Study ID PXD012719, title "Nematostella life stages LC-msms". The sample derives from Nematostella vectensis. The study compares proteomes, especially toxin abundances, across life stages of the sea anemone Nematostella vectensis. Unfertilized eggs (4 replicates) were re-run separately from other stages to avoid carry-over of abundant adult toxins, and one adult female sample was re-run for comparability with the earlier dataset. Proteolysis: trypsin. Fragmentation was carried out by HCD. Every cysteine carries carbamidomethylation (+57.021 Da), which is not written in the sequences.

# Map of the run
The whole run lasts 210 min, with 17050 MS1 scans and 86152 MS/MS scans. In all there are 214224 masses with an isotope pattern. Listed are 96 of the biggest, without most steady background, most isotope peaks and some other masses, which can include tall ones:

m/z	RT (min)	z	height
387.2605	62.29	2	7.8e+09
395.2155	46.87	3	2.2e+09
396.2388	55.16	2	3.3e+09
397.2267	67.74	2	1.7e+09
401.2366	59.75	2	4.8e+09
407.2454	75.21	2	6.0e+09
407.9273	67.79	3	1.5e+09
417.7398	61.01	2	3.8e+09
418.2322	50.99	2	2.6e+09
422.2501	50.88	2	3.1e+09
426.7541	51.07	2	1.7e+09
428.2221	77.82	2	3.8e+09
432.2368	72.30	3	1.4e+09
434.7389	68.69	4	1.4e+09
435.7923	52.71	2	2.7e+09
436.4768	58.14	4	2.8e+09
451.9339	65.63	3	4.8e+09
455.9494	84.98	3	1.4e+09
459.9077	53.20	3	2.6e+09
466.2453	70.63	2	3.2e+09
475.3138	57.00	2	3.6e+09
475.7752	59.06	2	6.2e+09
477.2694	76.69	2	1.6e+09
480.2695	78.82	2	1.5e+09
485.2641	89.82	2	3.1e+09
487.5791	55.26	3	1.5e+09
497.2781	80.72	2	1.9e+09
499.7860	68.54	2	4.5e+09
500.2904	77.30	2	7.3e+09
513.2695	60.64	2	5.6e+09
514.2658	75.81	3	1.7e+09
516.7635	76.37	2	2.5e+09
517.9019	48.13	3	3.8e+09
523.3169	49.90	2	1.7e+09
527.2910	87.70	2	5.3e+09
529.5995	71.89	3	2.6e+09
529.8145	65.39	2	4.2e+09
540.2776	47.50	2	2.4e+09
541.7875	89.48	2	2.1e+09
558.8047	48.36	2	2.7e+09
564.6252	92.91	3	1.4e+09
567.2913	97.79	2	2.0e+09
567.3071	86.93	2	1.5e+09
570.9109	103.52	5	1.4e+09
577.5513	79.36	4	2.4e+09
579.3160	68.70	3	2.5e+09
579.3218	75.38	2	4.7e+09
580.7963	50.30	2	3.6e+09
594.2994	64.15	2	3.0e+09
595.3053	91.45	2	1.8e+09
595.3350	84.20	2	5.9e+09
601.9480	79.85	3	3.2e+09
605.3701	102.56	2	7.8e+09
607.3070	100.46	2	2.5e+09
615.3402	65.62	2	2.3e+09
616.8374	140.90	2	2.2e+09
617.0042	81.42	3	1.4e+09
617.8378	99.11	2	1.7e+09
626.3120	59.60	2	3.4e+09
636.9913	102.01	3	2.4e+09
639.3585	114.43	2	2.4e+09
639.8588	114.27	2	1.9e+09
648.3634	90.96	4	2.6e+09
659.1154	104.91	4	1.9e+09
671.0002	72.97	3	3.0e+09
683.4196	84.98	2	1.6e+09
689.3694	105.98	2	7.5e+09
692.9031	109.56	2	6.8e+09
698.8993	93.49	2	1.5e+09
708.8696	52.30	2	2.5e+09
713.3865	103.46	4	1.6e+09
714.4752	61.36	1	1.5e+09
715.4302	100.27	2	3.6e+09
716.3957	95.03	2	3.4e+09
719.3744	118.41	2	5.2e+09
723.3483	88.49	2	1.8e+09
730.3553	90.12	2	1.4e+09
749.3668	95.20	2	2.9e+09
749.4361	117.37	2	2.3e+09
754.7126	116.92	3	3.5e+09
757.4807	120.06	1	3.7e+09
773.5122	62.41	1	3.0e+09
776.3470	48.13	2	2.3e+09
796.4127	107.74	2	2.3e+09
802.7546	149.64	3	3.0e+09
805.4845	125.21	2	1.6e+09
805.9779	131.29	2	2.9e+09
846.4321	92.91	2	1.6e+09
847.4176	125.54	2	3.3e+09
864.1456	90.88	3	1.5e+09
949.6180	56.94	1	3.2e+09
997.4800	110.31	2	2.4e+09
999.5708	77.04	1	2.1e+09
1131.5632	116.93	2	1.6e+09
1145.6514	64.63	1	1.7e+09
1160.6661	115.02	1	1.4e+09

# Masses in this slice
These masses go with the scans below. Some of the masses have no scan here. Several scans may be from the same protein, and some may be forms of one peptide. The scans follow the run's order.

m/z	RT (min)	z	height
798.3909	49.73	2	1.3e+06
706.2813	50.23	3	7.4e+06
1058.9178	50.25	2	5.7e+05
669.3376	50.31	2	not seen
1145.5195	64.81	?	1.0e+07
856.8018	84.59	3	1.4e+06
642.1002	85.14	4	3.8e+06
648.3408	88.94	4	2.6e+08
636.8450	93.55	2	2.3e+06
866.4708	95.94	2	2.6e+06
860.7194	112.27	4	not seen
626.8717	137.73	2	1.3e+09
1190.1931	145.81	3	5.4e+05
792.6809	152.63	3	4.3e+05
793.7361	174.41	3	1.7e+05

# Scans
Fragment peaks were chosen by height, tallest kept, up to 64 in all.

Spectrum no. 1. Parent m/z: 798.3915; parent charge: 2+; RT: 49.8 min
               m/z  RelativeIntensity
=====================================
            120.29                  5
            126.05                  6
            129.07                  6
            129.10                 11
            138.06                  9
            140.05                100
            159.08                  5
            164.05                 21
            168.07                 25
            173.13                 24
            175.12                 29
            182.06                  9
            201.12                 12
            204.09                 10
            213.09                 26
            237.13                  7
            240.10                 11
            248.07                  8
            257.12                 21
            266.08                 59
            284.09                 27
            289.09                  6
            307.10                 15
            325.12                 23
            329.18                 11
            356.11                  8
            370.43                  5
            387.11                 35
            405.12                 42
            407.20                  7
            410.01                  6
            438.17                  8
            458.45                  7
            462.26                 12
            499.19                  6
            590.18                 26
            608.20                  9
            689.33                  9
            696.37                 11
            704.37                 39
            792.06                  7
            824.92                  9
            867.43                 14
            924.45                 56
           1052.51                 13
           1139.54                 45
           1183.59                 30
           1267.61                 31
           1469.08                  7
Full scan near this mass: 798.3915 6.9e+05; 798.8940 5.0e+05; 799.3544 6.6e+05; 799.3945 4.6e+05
ID: SLQQSQGYGGQSTVR
Estimated probability: 99%
Lower-ranked matches: none
From: U4/U6 small nuclear ribonucleoprotein Prp31 (NEMVEDRAFT_v1g193135, A7SSP9)
Fragment ions: 173.13 (a2); 175.12 (y1); 201.12 (b2); 329.18 (b3); 462.26 (y4); 689.33 (y13-H2O++); 704.37 (y7); 867.43 (y8); 924.45 (y9); 1052.51 (y10); 1139.54 (y11); 1267.61 (y12)

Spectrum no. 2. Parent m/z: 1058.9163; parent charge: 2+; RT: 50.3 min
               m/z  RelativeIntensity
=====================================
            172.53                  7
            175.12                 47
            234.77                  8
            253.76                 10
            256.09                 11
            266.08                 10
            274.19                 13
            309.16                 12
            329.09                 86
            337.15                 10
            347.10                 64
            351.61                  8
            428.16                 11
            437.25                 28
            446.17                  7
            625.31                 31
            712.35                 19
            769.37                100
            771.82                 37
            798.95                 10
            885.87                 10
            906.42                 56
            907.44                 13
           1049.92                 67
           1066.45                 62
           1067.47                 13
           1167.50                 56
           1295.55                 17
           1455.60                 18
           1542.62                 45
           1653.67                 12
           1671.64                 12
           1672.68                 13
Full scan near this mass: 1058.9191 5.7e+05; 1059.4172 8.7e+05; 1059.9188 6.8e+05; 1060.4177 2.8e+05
ID: EGCVESCQTCHGSGMYVR
Estimated probability: 99%
Lower-ranked matches: none
From: DnaJ homolog subfamily A member 1 (NEMVEDRAFT_v1g241689, A7RZ26)
Fragment ions: 175.12 (y1); 274.19 (y2); 329.09 (b3-H2O); 347.10 (b3); 428.16 (b4-H2O); 437.25 (y3); 446.17 (b4); 625.31 (y5); 712.35 (y6); 769.37 (y7); 771.82 (y13++); 885.87 (y15++); 906.42 (y8); 1049.92 (precursor-H2O++); 1066.45 (y9); 1167.50 (y10); 1295.55 (y11); 1455.60 (y12); 1542.62 (y13); 1653.67 (y14-H2O); 1671.64 (y14)

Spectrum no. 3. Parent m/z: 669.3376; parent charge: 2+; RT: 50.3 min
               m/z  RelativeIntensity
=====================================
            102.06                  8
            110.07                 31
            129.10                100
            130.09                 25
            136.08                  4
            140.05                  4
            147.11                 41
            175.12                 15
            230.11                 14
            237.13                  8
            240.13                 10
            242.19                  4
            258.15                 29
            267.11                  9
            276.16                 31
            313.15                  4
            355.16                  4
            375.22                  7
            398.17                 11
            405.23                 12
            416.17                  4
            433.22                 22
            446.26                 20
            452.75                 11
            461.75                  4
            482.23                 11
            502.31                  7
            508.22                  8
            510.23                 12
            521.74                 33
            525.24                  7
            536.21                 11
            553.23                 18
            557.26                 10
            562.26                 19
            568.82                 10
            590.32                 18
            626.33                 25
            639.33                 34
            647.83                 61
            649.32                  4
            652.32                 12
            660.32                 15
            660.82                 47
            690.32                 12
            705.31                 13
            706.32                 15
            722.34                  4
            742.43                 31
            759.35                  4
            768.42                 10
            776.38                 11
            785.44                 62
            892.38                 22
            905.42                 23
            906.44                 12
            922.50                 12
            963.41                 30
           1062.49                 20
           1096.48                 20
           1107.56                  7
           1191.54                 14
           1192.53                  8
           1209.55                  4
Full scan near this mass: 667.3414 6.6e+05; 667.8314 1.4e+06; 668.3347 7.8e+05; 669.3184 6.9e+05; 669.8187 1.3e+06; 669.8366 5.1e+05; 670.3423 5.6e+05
ID: KIYDEGGEDAIK
Estimated probability: 90%
Lower-ranked matches: none
From: DnaJ homolog subfamily A member 1 (NEMVEDRAFT_v1g241689, A7RZ26)
Fragment ions: 102.06 (Imm-E); 129.10 (y1-H2O); 130.09 (y1-NH3); 136.08 (Imm-Y); 147.11 (y1); 242.19 (b2); 446.26 (y4); 649.32 (b5); 660.32 (precursor-H2O++); 660.82 (precursor-NH3++); 1096.48 (y10); 1191.54 (b11); 1192.53 (y11-NH3); 1209.55 (y11)

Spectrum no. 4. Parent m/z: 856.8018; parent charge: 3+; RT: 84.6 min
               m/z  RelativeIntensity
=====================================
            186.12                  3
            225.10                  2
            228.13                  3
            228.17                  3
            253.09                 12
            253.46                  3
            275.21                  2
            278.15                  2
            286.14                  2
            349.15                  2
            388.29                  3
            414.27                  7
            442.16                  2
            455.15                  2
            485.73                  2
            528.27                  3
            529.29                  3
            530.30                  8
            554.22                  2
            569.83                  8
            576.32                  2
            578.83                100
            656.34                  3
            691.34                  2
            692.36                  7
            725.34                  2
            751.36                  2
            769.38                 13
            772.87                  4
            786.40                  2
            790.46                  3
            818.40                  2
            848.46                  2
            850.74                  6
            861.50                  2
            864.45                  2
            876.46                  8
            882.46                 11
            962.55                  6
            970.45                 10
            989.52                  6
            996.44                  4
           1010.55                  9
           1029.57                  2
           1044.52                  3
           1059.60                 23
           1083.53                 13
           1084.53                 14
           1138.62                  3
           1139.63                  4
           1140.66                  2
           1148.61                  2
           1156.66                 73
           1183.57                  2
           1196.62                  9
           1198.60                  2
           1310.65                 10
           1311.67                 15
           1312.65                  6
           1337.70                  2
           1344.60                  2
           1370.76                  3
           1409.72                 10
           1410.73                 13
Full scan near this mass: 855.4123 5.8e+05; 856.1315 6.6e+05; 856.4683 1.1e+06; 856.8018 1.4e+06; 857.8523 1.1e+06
ID: VKETAYYDILNVPPTATATEIKK selected as M+3
Estimated probability: 99%
Lower-ranked matches: none
From: DnaJ homolog subfamily A member 1 (NEMVEDRAFT_v1g241689, A7RZ26)
Fragment ions: 228.13 (internal-LN); 228.17 (b2); 275.21 (y2); 388.29 (y3); 442.16 (internal-YYD); 485.73 (b8++); 529.29 (b5); 530.30 (y10++); 569.83 (y11-H2O++); 578.83 (y11++); 692.36 (b6); 790.46 (y7); 861.50 (y8); 962.55 (y9); 970.45 (b8); 1059.60 (y10); 1083.53 (b9); 1084.53 (b9 13C); 1139.63 (y11-NH3); 1156.66 (y11); 1196.62 (b10); 1310.65 (b11); 1409.72 (b12); 1410.73 (b12 13C)

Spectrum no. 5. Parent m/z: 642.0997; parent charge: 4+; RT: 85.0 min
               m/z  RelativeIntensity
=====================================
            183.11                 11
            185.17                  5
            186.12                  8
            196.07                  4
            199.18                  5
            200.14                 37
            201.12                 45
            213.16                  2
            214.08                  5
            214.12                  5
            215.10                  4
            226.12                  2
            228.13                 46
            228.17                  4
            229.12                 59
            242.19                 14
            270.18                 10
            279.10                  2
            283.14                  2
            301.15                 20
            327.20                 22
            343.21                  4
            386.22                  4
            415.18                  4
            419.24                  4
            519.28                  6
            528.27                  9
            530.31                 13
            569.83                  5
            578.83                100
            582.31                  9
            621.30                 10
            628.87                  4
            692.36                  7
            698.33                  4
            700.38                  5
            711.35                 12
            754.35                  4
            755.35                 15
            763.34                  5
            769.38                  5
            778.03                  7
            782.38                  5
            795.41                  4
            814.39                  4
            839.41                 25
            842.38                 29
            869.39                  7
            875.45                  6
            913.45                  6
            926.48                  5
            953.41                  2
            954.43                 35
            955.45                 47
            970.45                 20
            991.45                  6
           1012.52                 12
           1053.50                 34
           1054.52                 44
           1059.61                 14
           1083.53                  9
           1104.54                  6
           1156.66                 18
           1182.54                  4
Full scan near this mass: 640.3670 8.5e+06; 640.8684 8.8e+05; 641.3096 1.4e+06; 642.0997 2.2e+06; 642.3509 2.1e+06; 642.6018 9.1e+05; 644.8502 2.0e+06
ID: VKETAYYDILNVPPTATATEIKK
Estimated probability: 90%
Lower-ranked matches: none
From: DnaJ homolog subfamily A member 1 (NEMVEDRAFT_v1g241689, A7RZ26)
Fragment ions: 228.17 (b2); 327.20 (internal-LNV); 386.22 (y11+++); 419.24 (y12+++); 530.31 (y10++); 569.83 (y11-H2O++); 578.83 (y11++); 692.36 (b6); 953.41 (b8-NH3); 970.45 (b8); 1059.61 (y10); 1083.53 (b9); 1156.66 (y11)

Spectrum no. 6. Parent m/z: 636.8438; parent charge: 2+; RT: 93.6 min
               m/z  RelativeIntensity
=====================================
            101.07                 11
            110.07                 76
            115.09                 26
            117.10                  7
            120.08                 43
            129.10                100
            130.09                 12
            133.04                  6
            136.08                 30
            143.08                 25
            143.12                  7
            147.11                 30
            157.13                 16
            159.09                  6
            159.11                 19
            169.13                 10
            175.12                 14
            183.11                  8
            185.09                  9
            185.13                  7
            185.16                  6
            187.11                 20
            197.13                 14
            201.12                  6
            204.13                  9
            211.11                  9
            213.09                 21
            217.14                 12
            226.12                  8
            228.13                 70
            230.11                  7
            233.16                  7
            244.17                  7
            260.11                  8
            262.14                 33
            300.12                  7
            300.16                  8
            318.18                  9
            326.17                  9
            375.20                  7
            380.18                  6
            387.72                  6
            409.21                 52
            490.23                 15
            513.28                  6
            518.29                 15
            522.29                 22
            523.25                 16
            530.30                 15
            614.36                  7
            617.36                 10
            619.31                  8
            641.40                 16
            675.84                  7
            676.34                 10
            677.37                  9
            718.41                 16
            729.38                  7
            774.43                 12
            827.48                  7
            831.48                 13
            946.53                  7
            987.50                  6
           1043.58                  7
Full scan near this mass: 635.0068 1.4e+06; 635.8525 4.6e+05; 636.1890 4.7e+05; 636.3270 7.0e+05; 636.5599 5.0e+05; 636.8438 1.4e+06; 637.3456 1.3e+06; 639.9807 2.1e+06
ID: SVVCWPGIAVGK
Estimated probability: 90%
Lower-ranked matches: none
From: Centrosomal protein of 192 kDa (NEMVEDRAFT_v1g246496, A7SP28)
Fragment ions: 129.10 (y1-H2O); 130.09 (y1-NH3); 133.04 (Imm-C(cam)); 147.11 (y1); 159.09 (Imm-W); 159.11 (a2); 187.11 (b2); 204.13 (y2); 641.40 (y7); 827.48 (y8); 987.50 (y9)

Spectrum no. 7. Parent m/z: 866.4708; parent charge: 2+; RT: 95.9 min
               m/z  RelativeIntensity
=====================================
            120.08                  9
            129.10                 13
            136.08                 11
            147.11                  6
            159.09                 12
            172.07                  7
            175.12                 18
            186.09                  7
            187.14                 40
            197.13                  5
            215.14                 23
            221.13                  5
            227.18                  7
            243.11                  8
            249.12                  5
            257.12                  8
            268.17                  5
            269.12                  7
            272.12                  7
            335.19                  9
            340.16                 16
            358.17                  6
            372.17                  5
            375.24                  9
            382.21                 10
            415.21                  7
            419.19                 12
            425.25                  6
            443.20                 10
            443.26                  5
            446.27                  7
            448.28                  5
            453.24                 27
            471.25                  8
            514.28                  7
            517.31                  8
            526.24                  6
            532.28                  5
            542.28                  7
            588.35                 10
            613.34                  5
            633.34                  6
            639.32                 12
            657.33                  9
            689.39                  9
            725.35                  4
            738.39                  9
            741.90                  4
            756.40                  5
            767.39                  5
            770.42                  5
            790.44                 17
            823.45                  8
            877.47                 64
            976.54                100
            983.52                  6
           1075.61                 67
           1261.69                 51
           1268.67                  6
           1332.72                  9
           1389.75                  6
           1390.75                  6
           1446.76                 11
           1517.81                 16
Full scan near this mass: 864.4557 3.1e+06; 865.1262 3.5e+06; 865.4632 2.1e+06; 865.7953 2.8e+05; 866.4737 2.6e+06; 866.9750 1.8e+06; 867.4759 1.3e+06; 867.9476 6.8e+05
ID: TIAGGAWVVSTTAAATVR
Estimated probability: 99%
Lower-ranked matches: none
From: 60S ribosomal protein L37a (NEMVEDRAFT_v1g226223, A7RI41)
Fragment ions: 159.09 (Imm-W); 175.12 (y1); 186.09 (internal-AGG); 187.14 (a2); 197.13 (b2-H2O); 215.14 (b2); 257.12 (internal-AGGA); 268.17 (b3-H2O); 372.17 (internal-GGAW); 375.24 (y3); 382.21 (b5-H2O); 443.26 (a6); 446.27 (y4); 453.24 (b6-H2O); 471.25 (b6); 517.31 (y5); 588.35 (y6); 639.32 (b7-H2O); 657.33 (b7); 689.39 (y7); 738.39 (b8-H2O); 756.40 (b8); 790.44 (y8); 877.47 (y9); 976.54 (y10); 1075.61 (y11); 1261.69 (y12); 1268.67 (b14-H2O); 1332.72 (y13); 1389.75 (y14); 1390.75 (y14 13C); 1446.76 (y15); 1517.81 (y16)

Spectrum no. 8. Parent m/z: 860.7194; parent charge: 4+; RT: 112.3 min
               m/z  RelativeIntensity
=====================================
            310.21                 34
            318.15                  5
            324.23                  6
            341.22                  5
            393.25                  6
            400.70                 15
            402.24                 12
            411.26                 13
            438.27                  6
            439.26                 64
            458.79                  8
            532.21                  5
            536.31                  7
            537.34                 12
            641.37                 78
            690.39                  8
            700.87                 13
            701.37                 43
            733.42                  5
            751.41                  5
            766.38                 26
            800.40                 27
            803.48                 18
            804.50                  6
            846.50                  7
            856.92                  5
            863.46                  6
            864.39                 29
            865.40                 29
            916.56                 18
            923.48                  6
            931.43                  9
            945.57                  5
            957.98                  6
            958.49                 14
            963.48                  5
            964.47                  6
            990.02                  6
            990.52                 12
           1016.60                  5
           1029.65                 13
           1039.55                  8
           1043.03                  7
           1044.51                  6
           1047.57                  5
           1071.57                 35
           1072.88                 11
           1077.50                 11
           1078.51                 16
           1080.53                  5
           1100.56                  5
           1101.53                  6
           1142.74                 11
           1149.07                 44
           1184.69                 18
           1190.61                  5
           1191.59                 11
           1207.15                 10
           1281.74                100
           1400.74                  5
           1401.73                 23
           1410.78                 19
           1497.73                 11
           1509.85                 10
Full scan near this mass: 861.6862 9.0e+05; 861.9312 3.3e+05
ID: LLPPRPEIIIPDETEDVILEKIDPEENRR selected as M+1
Estimated probability: 90%
Lower-ranked matches: none
From: DnaJ homolog subfamily A member 1 (NEMVEDRAFT_v1g241689, A7RZ26)
Fragment ions: 324.23 (b3); 400.70 (y6++); 402.24 (b7++); 439.26 (internal-IIPD); 458.79 (b8++); 690.39 (internal-PPRPEI); 733.42 (b13-H2O++); 766.38 (y19+++); 800.40 (y6); 803.48 (b7); 863.46 (y14++); 916.56 (b8); 1029.65 (b9); 1043.03 (y17++); 1071.57 (y27+++); 1100.56 (y18++); 1142.74 (b10); 1149.07 (y19++)

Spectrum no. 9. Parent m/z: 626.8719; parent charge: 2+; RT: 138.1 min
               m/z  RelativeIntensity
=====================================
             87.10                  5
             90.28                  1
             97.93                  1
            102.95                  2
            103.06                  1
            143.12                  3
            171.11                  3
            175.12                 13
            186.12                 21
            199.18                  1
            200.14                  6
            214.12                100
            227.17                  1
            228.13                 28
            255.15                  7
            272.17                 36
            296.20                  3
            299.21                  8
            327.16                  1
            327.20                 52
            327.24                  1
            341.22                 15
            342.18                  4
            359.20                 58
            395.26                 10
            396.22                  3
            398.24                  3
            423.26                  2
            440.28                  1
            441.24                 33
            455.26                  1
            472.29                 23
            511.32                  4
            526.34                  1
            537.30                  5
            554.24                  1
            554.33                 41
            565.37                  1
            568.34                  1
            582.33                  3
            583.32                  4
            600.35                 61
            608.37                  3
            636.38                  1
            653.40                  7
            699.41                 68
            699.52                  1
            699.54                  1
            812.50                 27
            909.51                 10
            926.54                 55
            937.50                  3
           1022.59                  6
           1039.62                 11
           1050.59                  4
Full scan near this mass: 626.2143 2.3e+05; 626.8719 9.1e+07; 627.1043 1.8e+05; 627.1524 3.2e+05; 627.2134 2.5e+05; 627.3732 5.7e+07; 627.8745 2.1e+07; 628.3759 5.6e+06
ID: no peptide assigned

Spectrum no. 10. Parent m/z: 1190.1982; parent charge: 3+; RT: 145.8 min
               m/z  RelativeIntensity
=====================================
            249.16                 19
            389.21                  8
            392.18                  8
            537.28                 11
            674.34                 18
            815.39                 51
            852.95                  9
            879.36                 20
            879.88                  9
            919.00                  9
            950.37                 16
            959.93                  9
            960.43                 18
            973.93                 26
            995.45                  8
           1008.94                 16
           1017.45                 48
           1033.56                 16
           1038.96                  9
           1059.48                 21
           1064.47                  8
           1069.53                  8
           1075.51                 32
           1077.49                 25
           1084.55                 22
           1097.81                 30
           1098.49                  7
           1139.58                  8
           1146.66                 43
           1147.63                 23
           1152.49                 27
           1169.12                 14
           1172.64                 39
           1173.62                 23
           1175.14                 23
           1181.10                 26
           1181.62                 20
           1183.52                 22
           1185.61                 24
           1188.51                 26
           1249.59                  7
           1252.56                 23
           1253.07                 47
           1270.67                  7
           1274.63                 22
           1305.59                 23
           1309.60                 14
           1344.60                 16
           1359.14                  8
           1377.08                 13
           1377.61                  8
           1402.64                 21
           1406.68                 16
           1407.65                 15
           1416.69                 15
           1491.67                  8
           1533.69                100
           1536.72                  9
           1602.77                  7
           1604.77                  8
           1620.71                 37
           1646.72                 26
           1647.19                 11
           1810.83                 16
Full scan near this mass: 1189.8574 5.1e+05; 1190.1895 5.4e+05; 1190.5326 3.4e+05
ID: IYDEGGEDAIKGGGEGGGFHSPMDIFDMFFGTGR selected as M+2
Estimated probability: 90%
Lower-ranked matches: none
From: DnaJ homolog subfamily A member 1 (NEMVEDRAFT_v1g241689, A7RZ26)
Fragment ions: 249.16 (a2); 392.18 (b3); 537.28 (y5); 815.39 (y7); 950.37 (b9); 973.93 (b20++); 1008.94 (b21-NH3++); 1017.45 (b21++); 1059.48 (y9-H2O); 1077.49 (y9); 1183.52 (precursor-H2O+++); 1188.51 (y23++); 1252.56 (y24++); 1253.07 (y24++ 13C); 1305.59 (b13); 1344.60 (y26++); 1491.67 (b15); 1533.69 (y13); 1620.71 (y14)

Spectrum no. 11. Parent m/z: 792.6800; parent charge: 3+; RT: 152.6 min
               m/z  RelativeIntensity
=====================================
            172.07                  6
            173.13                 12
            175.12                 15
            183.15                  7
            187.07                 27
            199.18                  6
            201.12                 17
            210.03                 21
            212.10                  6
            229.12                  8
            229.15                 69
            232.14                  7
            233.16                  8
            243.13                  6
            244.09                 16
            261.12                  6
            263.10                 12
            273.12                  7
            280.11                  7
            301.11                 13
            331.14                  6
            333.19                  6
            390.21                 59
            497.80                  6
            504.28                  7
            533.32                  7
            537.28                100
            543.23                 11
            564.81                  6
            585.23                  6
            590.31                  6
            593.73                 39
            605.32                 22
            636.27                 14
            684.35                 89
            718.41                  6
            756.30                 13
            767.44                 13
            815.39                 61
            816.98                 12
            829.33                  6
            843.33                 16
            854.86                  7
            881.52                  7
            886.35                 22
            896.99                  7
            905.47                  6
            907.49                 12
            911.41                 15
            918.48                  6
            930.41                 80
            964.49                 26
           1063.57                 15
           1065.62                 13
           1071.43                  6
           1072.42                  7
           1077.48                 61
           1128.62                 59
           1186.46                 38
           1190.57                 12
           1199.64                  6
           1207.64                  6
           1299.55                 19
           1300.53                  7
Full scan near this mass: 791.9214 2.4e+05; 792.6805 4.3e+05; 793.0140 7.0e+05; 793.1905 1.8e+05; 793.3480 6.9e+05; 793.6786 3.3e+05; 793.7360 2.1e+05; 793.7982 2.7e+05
ID: GGGEGGGFHSPMDIFDMFFGTGR
Estimated probability: 99%
Lower-ranked matches: none
From: DnaJ homolog subfamily A member 1 (NEMVEDRAFT_v1g241689, A7RZ26)
Fragment ions: 172.07 (b3); 175.12 (y1); 187.07 (internal-GE); 201.12 (internal-DI-CO); 229.12 (internal-DI); 232.14 (y2); 244.09 (internal-GGE); 263.10 (internal-FD); 273.12 (a4); 301.11 (b4); 333.19 (y3); 390.21 (y4); 537.28 (y5); 593.73 (b13++); 684.35 (y6); 756.30 (b9); 815.39 (y7); 843.33 (b10); 930.41 (y8); 1071.43 (b12); 1077.48 (y9); 1186.46 (b13); 1190.57 (y10); 1299.55 (b14)

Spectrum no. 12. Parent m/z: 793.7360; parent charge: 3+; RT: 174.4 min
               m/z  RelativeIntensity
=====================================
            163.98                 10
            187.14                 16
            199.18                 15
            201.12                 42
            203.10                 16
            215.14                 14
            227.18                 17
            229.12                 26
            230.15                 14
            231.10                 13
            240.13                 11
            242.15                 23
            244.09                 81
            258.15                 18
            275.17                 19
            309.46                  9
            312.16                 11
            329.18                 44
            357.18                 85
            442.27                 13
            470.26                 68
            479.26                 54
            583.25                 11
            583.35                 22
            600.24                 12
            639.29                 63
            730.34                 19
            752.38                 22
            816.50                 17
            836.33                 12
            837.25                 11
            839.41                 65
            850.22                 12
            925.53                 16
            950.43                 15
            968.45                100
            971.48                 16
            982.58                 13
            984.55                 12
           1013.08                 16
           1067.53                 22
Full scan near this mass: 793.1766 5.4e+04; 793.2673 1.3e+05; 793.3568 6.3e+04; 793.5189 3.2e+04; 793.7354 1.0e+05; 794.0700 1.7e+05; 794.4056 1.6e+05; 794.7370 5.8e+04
ID: GADLIIQMEIDLVESLCGFQK
Estimated probability: 99%
Lower-ranked matches: none
From: DnaJ homolog subfamily A member 1 (NEMVEDRAFT_v1g241689, A7RZ26)
Fragment ions: 199.18 (internal-LI-CO); 201.12 (internal-SL); 227.18 (internal-LI); 229.12 (internal-DL); 240.13 (y4++); 242.15 (internal-IQ); 244.09 (b3); 258.15 (y2-NH3); 275.17 (y2); 329.18 (a4); 357.18 (b4); 442.27 (a5); 470.26 (b5); 479.26 (y4); 583.35 (b6); 639.29 (y5); 752.38 (y6); 839.41 (y7); 950.43 (y8-H2O); 968.45 (y8); 971.48 (b9); 1067.53 (y9)

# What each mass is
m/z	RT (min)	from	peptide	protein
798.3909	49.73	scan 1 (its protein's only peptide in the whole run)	SLQQSQGYGGQSTVR	U4/U6 small nuclear ribonucleoprotein Prp31 (A7SSP9) (rests on one peptide)
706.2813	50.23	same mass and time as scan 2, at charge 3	EGCVESCQTCHGSGMYVR	DnaJ homolog subfamily A member 1 (A7RZ26)
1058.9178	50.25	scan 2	EGCVESCQTCHGSGMYVR	DnaJ homolog subfamily A member 1 (A7RZ26)
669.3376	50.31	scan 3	KIYDEGGEDAIK	DnaJ homolog subfamily A member 1 (A7RZ26)
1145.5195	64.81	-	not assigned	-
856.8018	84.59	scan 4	VKETAYYDILNVPPTATATEIKK selected as M+3	DnaJ homolog subfamily A member 1 (A7RZ26)
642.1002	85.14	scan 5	VKETAYYDILNVPPTATATEIKK	DnaJ homolog subfamily A member 1 (A7RZ26)
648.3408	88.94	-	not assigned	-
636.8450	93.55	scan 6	SVVCWPGIAVGK	Centrosomal protein of 192 kDa (A7SP28)
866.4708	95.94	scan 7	TIAGGAWVVSTTAAATVR	60S ribosomal protein L37a (A7RI41)
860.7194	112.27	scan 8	LLPPRPEIIIPDETEDVILEKIDPEENRR selected as M+1	DnaJ homolog subfamily A member 1 (A7RZ26)
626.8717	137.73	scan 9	not assigned	-
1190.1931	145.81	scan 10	IYDEGGEDAIKGGGEGGGFHSPMDIFDMFFGTGR selected as M+2	DnaJ homolog subfamily A member 1 (A7RZ26)
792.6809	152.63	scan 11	GGGEGGGFHSPMDIFDMFFGTGR	DnaJ homolog subfamily A member 1 (A7RZ26)
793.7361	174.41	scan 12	GADLIIQMEIDLVESLCGFQK	DnaJ homolog subfamily A member 1 (A7RZ26)

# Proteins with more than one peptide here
- Scans 2, 3, 4, 5, 8, 10, 11 and 12: 7 peptides of DnaJ homolog subfamily A member 1 (NEMVEDRAFT_v1g241689, A7RZ26). These scans cover residues 2-24, 62-96, 145-162, 256-276 and 346-374 of its 403 residues.